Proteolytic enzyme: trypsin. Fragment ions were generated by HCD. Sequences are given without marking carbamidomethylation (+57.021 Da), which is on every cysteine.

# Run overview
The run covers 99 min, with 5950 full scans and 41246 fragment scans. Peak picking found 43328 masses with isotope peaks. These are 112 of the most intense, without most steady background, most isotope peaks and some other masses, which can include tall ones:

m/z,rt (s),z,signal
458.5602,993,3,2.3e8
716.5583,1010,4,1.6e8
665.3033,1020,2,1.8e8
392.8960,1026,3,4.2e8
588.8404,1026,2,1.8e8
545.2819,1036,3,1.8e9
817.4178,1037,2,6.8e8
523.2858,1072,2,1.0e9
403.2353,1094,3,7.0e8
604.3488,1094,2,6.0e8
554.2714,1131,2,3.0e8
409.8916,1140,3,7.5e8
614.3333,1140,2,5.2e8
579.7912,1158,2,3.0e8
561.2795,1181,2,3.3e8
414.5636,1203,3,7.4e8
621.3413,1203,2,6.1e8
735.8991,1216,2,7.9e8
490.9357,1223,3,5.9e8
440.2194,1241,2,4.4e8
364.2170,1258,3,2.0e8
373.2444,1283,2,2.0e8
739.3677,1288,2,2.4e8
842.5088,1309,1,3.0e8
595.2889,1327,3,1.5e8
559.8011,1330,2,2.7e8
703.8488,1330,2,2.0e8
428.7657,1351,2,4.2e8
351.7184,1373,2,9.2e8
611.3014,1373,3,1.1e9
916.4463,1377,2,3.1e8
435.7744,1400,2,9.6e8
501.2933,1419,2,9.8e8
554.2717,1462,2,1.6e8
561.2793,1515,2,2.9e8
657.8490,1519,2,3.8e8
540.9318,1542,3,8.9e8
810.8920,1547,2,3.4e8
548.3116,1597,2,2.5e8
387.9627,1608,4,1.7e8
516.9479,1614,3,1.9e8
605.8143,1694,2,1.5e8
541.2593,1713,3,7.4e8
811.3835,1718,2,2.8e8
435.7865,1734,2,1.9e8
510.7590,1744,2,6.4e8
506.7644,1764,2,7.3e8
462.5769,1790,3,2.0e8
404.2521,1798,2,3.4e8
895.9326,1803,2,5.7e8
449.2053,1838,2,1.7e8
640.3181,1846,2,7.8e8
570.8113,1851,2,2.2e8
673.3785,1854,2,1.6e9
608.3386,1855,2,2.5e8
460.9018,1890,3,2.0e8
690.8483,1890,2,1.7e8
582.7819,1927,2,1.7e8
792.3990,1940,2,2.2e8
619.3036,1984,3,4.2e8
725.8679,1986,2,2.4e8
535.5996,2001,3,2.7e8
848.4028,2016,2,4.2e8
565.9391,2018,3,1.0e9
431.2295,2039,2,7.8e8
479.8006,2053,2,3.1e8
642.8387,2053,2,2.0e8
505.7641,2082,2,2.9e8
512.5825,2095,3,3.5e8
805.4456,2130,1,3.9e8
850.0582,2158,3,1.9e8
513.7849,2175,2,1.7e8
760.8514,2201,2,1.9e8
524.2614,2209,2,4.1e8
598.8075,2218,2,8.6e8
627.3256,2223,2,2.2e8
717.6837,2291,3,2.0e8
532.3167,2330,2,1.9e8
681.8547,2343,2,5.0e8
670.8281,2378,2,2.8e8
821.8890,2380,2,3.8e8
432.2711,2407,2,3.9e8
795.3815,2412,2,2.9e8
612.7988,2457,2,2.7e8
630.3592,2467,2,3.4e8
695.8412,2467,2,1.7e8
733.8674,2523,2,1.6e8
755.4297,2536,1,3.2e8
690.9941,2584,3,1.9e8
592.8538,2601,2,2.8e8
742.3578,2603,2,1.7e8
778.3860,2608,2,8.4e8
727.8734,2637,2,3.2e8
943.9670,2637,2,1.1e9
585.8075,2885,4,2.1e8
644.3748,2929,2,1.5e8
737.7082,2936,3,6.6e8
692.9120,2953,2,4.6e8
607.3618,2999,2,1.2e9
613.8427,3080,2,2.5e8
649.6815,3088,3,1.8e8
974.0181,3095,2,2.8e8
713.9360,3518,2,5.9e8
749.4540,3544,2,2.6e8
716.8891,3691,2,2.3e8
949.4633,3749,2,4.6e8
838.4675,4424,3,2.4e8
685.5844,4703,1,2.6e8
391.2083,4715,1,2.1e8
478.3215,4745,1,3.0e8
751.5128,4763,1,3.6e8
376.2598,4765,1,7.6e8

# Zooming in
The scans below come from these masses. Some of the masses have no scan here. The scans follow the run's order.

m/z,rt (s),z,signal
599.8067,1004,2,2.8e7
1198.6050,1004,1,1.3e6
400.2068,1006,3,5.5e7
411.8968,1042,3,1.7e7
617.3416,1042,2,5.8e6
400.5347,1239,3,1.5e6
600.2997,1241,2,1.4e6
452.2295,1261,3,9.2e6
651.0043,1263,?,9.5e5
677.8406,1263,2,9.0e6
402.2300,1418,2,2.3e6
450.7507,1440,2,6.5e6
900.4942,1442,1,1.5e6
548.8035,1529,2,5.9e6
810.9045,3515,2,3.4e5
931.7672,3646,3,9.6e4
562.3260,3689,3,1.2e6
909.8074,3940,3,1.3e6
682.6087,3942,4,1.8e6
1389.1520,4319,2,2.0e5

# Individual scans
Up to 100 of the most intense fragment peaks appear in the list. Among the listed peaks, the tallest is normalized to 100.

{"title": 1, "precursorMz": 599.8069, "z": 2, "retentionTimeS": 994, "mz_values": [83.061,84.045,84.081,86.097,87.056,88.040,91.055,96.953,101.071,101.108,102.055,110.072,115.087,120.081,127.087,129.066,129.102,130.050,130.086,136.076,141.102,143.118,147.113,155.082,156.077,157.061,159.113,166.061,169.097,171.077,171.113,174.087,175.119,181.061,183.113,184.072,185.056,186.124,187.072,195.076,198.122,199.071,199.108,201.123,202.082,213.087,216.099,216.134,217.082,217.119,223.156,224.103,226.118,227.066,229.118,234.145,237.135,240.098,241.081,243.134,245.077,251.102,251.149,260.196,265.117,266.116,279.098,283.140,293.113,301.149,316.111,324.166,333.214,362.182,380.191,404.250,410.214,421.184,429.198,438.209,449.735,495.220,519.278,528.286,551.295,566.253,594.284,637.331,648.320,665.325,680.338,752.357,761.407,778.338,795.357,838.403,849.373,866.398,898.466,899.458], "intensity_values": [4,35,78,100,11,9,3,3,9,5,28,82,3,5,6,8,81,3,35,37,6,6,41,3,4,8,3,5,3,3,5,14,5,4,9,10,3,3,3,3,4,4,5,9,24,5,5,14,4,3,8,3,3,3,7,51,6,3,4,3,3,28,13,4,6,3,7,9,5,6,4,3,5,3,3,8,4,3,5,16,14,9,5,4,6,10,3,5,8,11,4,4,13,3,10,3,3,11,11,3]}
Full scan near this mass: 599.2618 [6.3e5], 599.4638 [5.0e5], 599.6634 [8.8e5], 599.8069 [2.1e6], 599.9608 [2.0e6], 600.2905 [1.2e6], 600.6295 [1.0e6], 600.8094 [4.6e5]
Fragment assignments: 147.113 = y1, 234.145 = y2, 333.214 = y3, 404.250 = y4, 519.278 = y5, 648.320 = y6, 761.407 = y7, 898.466 = y8, 449.735 = y8++, 202.082 = b2, 301.149 = b3, 438.209 = b4, 551.295 = b5, 680.338 = b6, 795.357 = b7, 866.398 = b8, 129.102 = y1-H2O, 130.086 = y1-NH3, 216.134 = y2-H2O, 217.119 = y2-NH3, 184.072 = b2-H2O, 185.056 = b2-NH3, 283.140 = b3-H2O, 421.184 = b4-NH3, 778.338 = b7-NH3, 849.373 = b8-NH3, 87.056 = a1, 174.087 = a2, 410.214 = a4, 838.403 = a8, 143.118 = internal AV-CO, 171.113 = internal AV, 187.072 = internal DA, 217.082 = internal ED-CO, 223.156 = internal HL-CO, 227.066 = internal ED-H2O, 237.135 = internal VH, 243.134 = internal LE, 245.077 = internal ED, 251.149 = internal HL, 316.111 = internal EDA, 324.166 = internal SVH, 362.182 = internal HLE-H2O, 380.191 = internal HLE, 429.198 = internal LEDA, 495.220 = internal HLED, 84.045 = imm. E-H2O, 84.081 = imm. K-NH3, 86.097 = imm. L/I, 88.040 = imm. D, 101.108 = imm. K, 102.055 = imm. E, 110.072 = imm. H
Proposed peptides:
1. NSVHLEDAVSK | almost certain

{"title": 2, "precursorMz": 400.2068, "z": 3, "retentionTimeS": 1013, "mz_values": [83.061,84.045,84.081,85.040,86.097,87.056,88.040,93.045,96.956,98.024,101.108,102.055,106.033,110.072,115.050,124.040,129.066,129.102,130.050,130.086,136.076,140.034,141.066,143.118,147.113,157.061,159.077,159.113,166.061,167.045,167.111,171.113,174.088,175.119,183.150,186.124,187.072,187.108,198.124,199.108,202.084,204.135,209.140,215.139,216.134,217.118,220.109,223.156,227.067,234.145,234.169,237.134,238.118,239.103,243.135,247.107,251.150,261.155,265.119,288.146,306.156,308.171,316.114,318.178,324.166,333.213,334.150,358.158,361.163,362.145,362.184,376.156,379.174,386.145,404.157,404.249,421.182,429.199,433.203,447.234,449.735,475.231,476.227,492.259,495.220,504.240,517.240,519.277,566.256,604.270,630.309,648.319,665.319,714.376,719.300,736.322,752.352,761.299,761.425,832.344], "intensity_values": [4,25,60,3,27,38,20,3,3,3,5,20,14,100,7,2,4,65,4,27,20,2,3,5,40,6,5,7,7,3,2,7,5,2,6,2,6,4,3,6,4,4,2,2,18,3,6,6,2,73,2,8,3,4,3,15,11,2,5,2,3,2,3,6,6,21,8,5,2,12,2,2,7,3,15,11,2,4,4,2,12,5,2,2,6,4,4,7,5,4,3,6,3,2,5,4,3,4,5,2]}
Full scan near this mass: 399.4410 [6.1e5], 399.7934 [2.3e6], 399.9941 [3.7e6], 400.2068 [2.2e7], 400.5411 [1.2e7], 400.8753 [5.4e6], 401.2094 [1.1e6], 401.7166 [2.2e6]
The same neutral mass as scan 1, in a different charge state and at about the same time. Recurring here: that scan's b2, y1, y2, y3, y4, y5, y6 and y8++.
Fragment assignments: 147.113 = y1, 234.145 = y2, 333.213 = y3, 167.111 = y3++, 404.249 = y4, 519.277 = y5, 648.319 = y6, 449.735 = y8++, 202.084 = b2, 129.102 = y1-H2O, 130.086 = y1-NH3, 216.134 = y2-H2O, 217.118 = y2-NH3, 630.309 = y6-H2O, 421.182 = b4-NH3, 87.056 = a1, 174.088 = a2, 143.118 = internal AV-CO, 159.077 = internal DA-CO, 159.113 = internal SV-CO, 171.113 = internal AV, 187.072 = internal DA, 187.108 = internal SV, 209.140 = internal VH-CO, 215.139 = internal LE-CO, 223.156 = internal HL-CO, 237.134 = internal VH, 243.135 = internal LE, 251.150 = internal HL, 306.156 = internal SVH-H2O, 316.114 = internal EDA, 324.166 = internal SVH, 358.158 = internal LED, 429.199 = internal LEDA, 495.220 = internal HLED, 84.045 = imm. E-H2O, 84.081 = imm. K-NH3, 86.097 = imm. L/I, 88.040 = imm. D, 101.108 = imm. K, 102.055 = imm. E, 110.072 = imm. H
Proposed peptides:
1. NSVHLEDAVSK | almost certain

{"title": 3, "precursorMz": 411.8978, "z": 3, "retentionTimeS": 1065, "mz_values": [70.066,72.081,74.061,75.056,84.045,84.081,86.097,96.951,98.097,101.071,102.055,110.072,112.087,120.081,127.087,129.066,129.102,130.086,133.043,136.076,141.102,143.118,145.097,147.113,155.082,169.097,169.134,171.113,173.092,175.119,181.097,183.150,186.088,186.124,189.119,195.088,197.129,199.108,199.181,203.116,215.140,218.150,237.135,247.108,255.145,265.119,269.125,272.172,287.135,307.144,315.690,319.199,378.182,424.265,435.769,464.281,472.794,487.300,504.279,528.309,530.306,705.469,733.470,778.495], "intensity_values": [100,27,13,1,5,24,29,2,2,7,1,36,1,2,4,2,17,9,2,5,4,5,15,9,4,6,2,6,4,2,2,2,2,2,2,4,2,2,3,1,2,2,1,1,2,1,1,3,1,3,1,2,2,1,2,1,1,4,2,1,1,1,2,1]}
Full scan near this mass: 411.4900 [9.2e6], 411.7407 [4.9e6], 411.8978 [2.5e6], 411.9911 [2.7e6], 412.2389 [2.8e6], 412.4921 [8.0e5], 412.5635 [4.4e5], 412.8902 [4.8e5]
Fragment assignments: 147.113 = y1, 74.061 = y1++, 307.144 = y2, 378.182 = y3, 197.129 = b2, 129.102 = y1-H2O, 130.086 = y1-NH3, 169.134 = a2, 127.087 = internal GP-CO, 141.102 = internal PA-CO, 143.118 = internal AV-CO, 155.082 = internal GP, 169.097 = internal PA, 171.113 = internal AV, 195.088 = internal HG, 237.135 = internal VH, 70.066 = imm. P, 72.081 = imm. V, 84.081 = imm. K-NH3, 110.072 = imm. H, 133.043 = imm. C(cam)
Proposed peptides:
1. VPAVHGPVVACK | highly likely

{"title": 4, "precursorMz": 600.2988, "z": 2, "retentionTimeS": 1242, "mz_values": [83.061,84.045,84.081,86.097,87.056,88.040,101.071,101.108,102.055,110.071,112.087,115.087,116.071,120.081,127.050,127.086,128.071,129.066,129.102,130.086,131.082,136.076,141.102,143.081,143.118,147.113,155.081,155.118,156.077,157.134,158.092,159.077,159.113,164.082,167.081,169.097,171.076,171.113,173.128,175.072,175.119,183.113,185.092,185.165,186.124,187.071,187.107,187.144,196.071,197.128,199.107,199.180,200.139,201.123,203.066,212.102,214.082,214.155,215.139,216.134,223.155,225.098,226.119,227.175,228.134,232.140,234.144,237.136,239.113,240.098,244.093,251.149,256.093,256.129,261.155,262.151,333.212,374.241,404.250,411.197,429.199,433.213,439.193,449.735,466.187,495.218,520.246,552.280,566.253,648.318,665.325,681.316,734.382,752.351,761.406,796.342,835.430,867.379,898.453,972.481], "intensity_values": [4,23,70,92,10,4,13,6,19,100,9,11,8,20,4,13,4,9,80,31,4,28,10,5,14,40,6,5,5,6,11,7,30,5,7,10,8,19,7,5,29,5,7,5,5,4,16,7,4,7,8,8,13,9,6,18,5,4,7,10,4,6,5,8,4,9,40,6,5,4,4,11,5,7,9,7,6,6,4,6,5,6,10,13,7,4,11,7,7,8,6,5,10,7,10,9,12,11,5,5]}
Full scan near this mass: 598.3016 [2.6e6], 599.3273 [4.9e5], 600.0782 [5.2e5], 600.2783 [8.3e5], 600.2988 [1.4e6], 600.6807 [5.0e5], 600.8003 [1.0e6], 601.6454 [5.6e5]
Against scan 1, the neutral mass is about 0.98 Da heavier. Recurring here: that scan's y1, y2, y3, y4, y6, y7, y8 and y8++. Shifted by that mass: scan 1's b2 to 203.066, b4 to 439.193, b5 to 552.280, b6 to 681.316, b7 to 796.342.
Fragment assignments: 147.113 = y1, 234.144 = y2, 333.212 = y3, 404.250 = y4, 648.318 = y6, 761.406 = y7, 898.453 = y8, 449.735 = y8++, 203.066 = b2, 439.193 = b4, 552.280 = b5, 681.316 = b6, 796.342 = b7, 867.379 = b8, 129.102 = y1-H2O, 130.086 = y1-NH3, 216.134 = y2-H2O, 88.040 = a1, 175.072 = a2, 411.197 = a4, 429.199 = internal LEDA, 495.218 = internal HLED, 84.045 = imm. E-H2O, 84.081 = imm. K-NH3, 86.097 = imm. L/I, 101.108 = imm. K, 102.055 = imm. E, 110.071 = imm. H
Proposed peptides:
1. N[+0.9840]SVHLEDAVSK | almost certain

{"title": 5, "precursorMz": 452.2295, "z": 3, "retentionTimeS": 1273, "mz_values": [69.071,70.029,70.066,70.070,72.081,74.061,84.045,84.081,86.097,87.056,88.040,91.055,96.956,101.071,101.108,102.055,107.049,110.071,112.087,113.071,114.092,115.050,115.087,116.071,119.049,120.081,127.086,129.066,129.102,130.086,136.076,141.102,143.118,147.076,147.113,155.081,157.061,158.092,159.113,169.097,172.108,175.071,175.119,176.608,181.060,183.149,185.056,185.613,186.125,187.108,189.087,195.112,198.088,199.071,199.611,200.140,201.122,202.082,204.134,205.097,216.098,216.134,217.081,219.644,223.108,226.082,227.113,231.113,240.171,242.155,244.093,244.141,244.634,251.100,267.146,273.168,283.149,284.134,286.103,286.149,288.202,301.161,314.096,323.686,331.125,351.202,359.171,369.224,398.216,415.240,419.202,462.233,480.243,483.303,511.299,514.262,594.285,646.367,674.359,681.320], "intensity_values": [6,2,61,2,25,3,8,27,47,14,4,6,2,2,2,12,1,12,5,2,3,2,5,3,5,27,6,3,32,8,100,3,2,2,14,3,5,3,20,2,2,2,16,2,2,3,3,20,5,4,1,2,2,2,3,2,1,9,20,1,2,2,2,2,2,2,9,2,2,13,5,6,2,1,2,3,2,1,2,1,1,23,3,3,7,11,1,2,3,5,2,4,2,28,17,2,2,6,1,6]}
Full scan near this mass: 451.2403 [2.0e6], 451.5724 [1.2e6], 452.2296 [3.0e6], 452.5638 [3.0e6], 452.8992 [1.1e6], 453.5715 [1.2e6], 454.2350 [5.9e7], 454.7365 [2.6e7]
Fragment assignments: 147.113 = y1, 74.061 = y1++, 204.134 = y2, 351.202 = y3, 480.243 = y4, 594.285 = y5, 681.320 = y6, 244.141 = b2, 301.161 = b3, 398.216 = b4, 199.611 = b4++, 511.299 = b5, 674.359 = b6, 129.102 = y1-H2O, 130.086 = y1-NH3, 186.125 = y2-H2O, 187.108 = y2-NH3, 462.233 = y4-H2O, 227.113 = b2-NH3, 283.149 = b3-H2O, 284.134 = b3-NH3, 273.168 = a3, 483.303 = a5, 646.367 = a6, 127.086 = internal GP-CO, 155.081 = internal GP, 202.082 = internal SN, 205.097 = internal FG, 216.098 = internal NE-CO, 223.108 = internal YS-CO, 226.082 = internal NE-H2O, 244.093 = internal NE, 251.100 = internal YS, 331.125 = internal SNE, 70.066 = imm. P, 84.045 = imm. E-H2O, 84.081 = imm. K-NH3, 86.097 = imm. L/I, 87.056 = imm. N, 101.108 = imm. K, 102.055 = imm. E, 112.087 = imm. R-NH3, 120.081 = imm. F, 136.076 = imm. Y
Proposed peptides:
1. SRGPIYSNEFGK | almost certain

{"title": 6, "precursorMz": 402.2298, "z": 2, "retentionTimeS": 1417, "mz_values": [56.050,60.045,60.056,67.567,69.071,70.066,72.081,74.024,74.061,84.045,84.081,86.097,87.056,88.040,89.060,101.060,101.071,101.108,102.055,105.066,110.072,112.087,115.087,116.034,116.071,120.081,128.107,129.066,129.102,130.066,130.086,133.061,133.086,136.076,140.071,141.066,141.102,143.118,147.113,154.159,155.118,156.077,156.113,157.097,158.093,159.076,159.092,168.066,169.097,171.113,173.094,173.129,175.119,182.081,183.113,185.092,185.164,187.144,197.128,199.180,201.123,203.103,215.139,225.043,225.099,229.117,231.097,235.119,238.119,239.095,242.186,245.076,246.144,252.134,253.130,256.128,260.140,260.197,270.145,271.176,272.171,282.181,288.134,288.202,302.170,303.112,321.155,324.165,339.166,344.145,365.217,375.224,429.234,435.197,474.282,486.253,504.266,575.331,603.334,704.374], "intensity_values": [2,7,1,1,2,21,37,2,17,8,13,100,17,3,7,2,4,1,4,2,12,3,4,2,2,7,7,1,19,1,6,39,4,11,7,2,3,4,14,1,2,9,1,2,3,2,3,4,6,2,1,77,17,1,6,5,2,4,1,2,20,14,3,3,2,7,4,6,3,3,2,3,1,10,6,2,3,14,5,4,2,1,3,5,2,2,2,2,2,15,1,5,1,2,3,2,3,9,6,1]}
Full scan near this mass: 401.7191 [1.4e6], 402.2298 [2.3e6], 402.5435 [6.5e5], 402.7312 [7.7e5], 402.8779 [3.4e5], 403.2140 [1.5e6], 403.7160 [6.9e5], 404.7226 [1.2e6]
Fragment assignments: no assignments
Proposed peptides: no reliable match

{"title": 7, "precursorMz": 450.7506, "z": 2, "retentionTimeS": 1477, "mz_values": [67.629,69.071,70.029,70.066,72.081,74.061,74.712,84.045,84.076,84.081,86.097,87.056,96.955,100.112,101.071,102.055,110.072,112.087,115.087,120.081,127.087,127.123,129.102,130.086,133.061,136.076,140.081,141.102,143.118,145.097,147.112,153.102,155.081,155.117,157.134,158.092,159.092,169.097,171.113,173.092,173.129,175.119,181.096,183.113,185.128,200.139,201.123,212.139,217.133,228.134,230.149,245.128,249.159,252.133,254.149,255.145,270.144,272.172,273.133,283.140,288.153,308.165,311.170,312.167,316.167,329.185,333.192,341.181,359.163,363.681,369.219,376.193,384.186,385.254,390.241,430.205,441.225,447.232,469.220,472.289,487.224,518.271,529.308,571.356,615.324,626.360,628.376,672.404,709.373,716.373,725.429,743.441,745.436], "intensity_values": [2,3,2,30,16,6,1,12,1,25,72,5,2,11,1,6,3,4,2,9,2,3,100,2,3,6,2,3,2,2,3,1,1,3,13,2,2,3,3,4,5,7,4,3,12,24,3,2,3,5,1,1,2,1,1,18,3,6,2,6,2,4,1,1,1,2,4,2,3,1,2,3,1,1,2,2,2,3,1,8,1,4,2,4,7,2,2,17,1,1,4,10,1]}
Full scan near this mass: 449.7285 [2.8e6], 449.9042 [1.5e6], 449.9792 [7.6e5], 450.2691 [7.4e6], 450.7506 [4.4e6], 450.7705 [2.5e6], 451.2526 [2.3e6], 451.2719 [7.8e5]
Fragment assignments: 147.112 = y1, 333.192 = y2, 447.232 = y3, 518.271 = y4, 615.324 = y5, 308.165 = y5++, 716.373 = y6, 185.128 = b2, 129.102 = y1-H2O, 130.086 = y1-NH3, 316.167 = y2-NH3, 430.205 = y3-NH3, 157.134 = a2, 252.133 = internal ATP-H2O, 270.144 = internal ATP, 283.140 = internal PAN, 341.181 = internal ATPA, 384.186 = internal TPAN, 469.220 = internal PANW, 70.066 = imm. P, 74.061 = imm. T, 84.081 = imm. K-NH3, 86.097 = imm. L/I, 87.056 = imm. N, 159.092 = imm. W
Proposed peptides:
1. IATPANWK | almost certain

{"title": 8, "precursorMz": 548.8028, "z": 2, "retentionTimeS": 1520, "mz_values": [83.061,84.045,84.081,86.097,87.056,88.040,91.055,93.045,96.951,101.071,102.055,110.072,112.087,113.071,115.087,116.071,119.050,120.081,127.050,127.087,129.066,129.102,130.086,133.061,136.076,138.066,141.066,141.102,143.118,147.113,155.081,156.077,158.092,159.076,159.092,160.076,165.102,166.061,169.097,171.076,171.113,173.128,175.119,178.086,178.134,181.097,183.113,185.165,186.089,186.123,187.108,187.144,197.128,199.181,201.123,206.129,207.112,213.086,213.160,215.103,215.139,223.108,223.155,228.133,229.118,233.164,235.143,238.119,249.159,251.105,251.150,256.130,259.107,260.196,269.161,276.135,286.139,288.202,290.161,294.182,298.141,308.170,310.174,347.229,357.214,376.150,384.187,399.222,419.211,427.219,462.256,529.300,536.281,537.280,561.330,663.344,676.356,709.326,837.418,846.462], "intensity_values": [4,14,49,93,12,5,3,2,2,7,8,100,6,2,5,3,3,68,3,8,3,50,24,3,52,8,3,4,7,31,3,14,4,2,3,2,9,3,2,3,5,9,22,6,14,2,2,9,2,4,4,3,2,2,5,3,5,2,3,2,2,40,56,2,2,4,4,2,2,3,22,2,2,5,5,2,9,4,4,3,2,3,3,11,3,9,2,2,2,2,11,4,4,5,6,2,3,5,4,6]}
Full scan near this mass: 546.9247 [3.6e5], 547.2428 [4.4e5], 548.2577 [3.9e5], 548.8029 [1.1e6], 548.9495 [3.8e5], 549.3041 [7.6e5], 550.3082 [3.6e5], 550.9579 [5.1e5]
Fragment assignments: 147.113 = y1, 260.196 = y2, 347.229 = y3, 462.256 = y4, 561.330 = y5, 676.356 = y6, 846.462 = y8, 251.150 = b2, 308.170 = b3, 536.281 = b5, 837.418 = b8, 419.211 = b8++, 129.102 = y1-H2O, 130.086 = y1-NH3, 290.161 = b3-H2O, 223.155 = a2, 286.139 = internal GID, 399.222 = internal IGID, 84.081 = imm. K-NH3, 86.097 = imm. L/I, 88.040 = imm. D, 110.072 = imm. H
Proposed peptides:
1. HIGIDVDSIK | almost certain

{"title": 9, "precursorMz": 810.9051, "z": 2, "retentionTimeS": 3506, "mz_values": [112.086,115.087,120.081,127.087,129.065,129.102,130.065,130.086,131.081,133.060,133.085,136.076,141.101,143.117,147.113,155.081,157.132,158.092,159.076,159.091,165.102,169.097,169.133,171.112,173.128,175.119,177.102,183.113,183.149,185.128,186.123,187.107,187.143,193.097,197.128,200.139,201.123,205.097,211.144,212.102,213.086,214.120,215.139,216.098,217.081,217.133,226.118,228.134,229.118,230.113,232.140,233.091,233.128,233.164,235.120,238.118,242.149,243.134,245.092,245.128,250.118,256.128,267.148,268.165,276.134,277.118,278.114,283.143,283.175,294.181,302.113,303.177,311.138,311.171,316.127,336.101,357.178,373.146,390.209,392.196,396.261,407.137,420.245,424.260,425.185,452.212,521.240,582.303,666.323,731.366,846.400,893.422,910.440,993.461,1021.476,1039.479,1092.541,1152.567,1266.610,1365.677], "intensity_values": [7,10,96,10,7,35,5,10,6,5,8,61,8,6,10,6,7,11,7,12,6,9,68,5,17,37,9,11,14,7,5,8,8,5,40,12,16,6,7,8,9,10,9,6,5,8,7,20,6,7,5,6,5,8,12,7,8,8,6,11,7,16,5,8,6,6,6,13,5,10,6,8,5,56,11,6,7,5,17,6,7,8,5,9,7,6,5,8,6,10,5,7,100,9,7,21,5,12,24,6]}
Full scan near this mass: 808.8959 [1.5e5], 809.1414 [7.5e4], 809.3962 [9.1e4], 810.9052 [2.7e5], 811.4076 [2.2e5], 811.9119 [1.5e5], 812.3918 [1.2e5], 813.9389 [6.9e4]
Fragment assignments: 175.119 = y1, 232.140 = y2, 303.177 = y3, 390.209 = y4, 666.323 = y6, 910.440 = y8, 1039.479 = y9, 1152.567 = y10, 1266.610 = y11, 1365.677 = y12, 159.076 = b2, 256.128 = b3, 158.092 = y1-NH3, 893.422 = y8-NH3, 1021.476 = y9-H2O, 238.118 = b3-H2O, 452.212 = b5-NH3, 131.081 = a2, 228.134 = a3, 216.098 = internal SAG, 268.165 = internal APV, 311.171 = internal PVN, 357.178 = internal NLE, 392.196 = internal PFF, 521.240 = internal EPFF, 112.086 = imm. R-NH3, 120.081 = imm. F
Proposed peptides:
1. SAPVNLEPFFESAGR | almost certain

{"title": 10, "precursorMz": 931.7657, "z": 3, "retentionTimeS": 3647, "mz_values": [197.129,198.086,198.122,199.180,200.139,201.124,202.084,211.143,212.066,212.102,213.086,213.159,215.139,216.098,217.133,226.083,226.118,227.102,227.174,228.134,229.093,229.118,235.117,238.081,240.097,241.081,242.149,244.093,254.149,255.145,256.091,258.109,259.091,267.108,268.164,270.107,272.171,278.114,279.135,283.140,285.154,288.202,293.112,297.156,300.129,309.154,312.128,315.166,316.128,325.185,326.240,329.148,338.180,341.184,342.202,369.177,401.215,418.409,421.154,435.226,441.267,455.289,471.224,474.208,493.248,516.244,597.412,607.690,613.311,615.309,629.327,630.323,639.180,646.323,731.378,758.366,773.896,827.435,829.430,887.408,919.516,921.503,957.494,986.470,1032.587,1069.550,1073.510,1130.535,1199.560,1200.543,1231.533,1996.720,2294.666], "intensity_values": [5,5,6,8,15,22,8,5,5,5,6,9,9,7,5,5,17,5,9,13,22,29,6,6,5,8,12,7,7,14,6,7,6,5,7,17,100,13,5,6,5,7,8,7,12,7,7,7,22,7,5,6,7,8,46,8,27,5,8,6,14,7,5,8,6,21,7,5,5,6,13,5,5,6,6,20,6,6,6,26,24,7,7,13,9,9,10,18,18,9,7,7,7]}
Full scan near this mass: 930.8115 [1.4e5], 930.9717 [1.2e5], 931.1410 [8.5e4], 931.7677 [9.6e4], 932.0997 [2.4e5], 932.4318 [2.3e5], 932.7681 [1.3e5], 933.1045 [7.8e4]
Fragment assignments: 272.171 = y2, 401.215 = y3, 516.244 = y4, 629.327 = y5, 315.166 = y5++, 758.366 = y6, 887.408 = y7, 986.470 = y8, 1073.510 = y9, 229.118 = b2, 342.202 = b3, 455.289 = b4, 255.145 = y2-NH3, 201.124 = a2, 300.129 = internal NNA, 441.267 = internal DILV
Proposed peptides:
1. IDILVNNAAEQYECSSVEEIDEPR | highly likely

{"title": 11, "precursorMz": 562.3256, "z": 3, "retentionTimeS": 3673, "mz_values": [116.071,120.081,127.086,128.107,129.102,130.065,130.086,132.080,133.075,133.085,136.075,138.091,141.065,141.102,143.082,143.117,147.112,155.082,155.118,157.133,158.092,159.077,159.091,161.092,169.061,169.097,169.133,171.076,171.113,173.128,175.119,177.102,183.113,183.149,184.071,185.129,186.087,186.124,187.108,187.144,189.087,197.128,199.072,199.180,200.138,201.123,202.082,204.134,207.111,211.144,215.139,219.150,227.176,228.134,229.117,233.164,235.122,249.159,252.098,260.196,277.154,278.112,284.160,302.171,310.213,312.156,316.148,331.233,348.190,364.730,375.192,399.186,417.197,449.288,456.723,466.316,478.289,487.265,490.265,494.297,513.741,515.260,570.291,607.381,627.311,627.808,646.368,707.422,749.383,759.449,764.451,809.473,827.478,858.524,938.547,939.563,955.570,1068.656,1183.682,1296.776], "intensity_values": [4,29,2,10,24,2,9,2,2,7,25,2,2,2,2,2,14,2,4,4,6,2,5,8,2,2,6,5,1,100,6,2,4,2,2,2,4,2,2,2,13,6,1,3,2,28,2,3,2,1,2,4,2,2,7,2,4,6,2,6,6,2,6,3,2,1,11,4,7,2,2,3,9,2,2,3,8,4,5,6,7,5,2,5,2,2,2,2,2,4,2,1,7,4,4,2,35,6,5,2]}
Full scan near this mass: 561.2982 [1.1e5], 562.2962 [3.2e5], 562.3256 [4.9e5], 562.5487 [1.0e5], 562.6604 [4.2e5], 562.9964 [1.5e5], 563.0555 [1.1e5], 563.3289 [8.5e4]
Fragment assignments: no assignments
Proposed peptides: no peptide assigned

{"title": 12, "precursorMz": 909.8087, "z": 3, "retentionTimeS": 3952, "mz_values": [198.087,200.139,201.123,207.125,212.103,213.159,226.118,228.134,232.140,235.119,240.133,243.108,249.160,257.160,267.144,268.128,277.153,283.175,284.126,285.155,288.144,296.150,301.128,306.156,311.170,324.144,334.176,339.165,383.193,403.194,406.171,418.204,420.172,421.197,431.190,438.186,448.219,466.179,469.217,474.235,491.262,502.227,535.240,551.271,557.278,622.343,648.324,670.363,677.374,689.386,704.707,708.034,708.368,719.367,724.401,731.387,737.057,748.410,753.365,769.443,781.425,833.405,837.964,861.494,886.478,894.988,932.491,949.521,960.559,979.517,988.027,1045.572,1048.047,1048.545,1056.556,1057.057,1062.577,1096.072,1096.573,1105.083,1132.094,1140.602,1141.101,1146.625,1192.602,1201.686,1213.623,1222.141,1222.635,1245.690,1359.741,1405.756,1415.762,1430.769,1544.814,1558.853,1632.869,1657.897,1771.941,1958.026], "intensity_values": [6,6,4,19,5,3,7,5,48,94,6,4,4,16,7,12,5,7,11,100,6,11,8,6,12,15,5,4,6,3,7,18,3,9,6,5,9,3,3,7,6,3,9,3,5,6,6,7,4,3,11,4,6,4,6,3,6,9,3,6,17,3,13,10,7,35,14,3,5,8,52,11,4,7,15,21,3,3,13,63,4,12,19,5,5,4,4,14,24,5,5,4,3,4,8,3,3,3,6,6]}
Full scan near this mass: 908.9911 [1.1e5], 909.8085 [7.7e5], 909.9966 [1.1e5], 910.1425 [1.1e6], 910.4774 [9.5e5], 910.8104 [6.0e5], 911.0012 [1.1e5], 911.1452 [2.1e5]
Fragment assignments: 232.140 = y2, 418.204 = y4, 949.521 = y8, 724.401 = y13++, 781.425 = y14++, 837.964 = y15++, 894.988 = y16++, 988.027 = y17++, 1056.556 = y18++, 1105.083 = y19++, 1140.602 = y20++, 1222.141 = y21++, 285.155 = b3, 448.219 = b4, 753.365 = b7, 833.405 = b15++, 557.278 = y5-NH3, 670.363 = y6-NH3, 932.491 = y8-NH3, 1045.572 = y9-NH3, 1245.690 = y11-NH3, 1359.741 = y12-NH3, 1430.769 = y13-NH3, 1544.814 = y14-NH3, 1657.897 = y15-NH3, 1771.941 = y16-NH3, 886.478 = y16-NH3++, 1958.026 = y17-NH3, 979.517 = y17-NH3++, 1048.047 = y18-NH3++, 1096.072 = y19-H2O++, 1096.573 = y19-NH3++, 1132.094 = y20-NH3++, 1213.623 = y21-NH3++, 267.144 = b3-H2O, 268.128 = b3-NH3, 431.190 = b4-NH3, 502.227 = b5-NH3, 257.160 = a3, 200.139 = internal NI-CO, 201.123 = internal SL, 207.125 = internal PH-CO, 213.159 = internal VI, 228.134 = internal NI, 235.119 = internal PH, 249.160 = internal IY-CO, 277.153 = internal IY, 296.150 = internal HW-CO, 301.128 = internal WN, 306.156 = internal APH, 324.144 = internal HW, 334.176 = internal GIY, 421.197 = internal PHW, 438.186 = internal HWN, 469.217 = internal YAPH, 535.240 = internal PHWN, 551.271 = internal HWNI, 648.324 = internal PHWNI, 1048.545 = y18-NH3++ M+1, 1057.057 = y18++ M+1, 1141.101 = y20++ M+1, 1222.635 = y21++ M+1
Proposed peptides:
1. NGIYAPHWNINANSLLYVIRGEGR | almost certain

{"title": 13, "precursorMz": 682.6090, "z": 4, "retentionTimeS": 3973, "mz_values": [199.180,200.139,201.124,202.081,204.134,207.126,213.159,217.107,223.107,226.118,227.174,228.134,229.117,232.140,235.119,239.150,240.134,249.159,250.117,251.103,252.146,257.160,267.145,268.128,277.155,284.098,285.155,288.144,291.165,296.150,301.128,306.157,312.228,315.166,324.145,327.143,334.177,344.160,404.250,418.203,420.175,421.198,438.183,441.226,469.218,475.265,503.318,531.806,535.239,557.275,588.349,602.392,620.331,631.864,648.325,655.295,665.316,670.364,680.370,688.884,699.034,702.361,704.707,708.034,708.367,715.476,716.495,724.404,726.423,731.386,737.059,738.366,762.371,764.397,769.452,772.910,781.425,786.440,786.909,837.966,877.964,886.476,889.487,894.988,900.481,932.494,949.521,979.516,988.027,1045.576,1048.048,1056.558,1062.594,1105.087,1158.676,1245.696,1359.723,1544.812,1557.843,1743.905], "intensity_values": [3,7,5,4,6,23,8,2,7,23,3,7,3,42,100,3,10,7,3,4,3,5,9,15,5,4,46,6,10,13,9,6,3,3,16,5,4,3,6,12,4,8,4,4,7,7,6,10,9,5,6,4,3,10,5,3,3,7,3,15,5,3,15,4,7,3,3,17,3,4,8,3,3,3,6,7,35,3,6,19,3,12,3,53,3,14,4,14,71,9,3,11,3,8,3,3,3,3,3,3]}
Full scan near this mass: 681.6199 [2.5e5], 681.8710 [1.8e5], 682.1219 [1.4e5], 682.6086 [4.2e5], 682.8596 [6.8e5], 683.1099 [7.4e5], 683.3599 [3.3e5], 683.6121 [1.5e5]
The same neutral mass as scan 12, in a different charge state and at about the same time. Recurring here: scan 12's y8, y13++, y14++, y15++, y16++, y17++, y18++ and y19++.
Fragment assignments: 232.140 = y2, 418.203 = y4, 949.521 = y8, 475.265 = y8++, 531.806 = y9++, 588.349 = y10++, 631.864 = y11++, 688.884 = y12++, 724.404 = y13++, 781.425 = y14++, 837.966 = y15++, 894.988 = y16++, 988.027 = y17++, 1056.558 = y18++, 704.707 = y18+++, 1105.087 = y19++, 737.059 = y19+++, 285.155 = b3, 344.160 = y3-NH3, 557.275 = y5-NH3, 670.364 = y6-NH3, 932.494 = y8-NH3, 1045.576 = y9-NH3, 1245.696 = y11-NH3, 680.370 = y12-NH3++, 1544.812 = y14-NH3, 772.910 = y14-NH3++, 886.476 = y16-NH3++, 979.516 = y17-NH3++, 1048.048 = y18-NH3++, 267.145 = b3-H2O, 268.128 = b3-NH3, 257.160 = a3, 199.180 = internal LL-CO, 200.139 = internal NI-CO, 201.124 = internal SL, 202.081 = internal NS, 207.126 = internal PH-CO, 213.159 = internal VI, 227.174 = internal LL, 228.134 = internal NI, 235.119 = internal PH, 249.159 = internal IY-CO, 277.155 = internal IY, 296.150 = internal HW-CO, 301.128 = internal WN, 306.157 = internal APH, 315.166 = internal NSL, 324.145 = internal HW, 334.177 = internal GIY, 421.198 = internal PHW, 469.218 = internal YAPH, 535.239 = internal PHWN, 648.325 = internal PHWNI, 762.371 = internal PHWNIN
Proposed peptides:
1. NGIYAPHWNINANSLLYVIRGEGR | almost certain

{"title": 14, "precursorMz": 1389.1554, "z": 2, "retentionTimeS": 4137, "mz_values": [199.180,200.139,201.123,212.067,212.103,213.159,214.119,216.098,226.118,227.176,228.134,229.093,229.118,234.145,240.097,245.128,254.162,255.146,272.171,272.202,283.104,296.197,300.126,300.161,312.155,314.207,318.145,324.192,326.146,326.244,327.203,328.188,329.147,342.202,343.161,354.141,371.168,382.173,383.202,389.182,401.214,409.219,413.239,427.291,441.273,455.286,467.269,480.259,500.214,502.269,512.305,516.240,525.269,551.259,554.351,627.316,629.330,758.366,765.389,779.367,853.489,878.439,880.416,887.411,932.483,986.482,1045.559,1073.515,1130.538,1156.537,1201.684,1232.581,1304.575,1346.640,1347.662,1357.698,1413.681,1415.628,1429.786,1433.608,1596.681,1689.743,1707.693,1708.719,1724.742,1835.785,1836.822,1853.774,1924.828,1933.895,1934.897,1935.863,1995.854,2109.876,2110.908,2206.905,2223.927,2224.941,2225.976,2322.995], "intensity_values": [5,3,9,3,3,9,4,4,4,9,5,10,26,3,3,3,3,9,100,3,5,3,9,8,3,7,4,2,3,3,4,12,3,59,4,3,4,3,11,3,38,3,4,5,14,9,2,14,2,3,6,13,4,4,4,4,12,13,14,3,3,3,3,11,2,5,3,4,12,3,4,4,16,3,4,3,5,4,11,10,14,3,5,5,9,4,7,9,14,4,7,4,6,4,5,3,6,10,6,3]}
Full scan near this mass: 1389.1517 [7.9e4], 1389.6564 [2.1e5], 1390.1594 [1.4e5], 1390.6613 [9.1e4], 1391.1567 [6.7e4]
Fragment assignments: no assignments
Proposed peptides: unassigned

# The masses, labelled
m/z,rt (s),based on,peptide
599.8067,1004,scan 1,NSVHLEDAVSK
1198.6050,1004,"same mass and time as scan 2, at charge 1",NSVHLEDAVSK
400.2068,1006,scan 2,NSVHLEDAVSK
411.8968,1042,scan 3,VPAVHGPVVACK
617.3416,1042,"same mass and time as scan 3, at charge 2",VPAVHGPVVACK
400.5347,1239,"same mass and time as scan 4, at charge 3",N[+0.9840]SVHLEDAVSK
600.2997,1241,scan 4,N[+0.9840]SVHLEDAVSK
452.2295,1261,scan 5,SRGPIYSNEFGK
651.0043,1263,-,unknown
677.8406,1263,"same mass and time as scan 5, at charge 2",SRGPIYSNEFGK
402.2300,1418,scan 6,unknown
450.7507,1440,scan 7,IATPANWK
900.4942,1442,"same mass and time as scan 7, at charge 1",IATPANWK
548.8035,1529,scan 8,HIGIDVDSIK
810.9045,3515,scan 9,SAPVNLEPFFESAGR
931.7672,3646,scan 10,IDILVNNAAEQYECSSVEEIDEPR
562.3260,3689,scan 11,unknown
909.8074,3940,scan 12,NGIYAPHWNINANSLLYVIRGEGR
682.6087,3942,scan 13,NGIYAPHWNINANSLLYVIRGEGR
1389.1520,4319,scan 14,unknown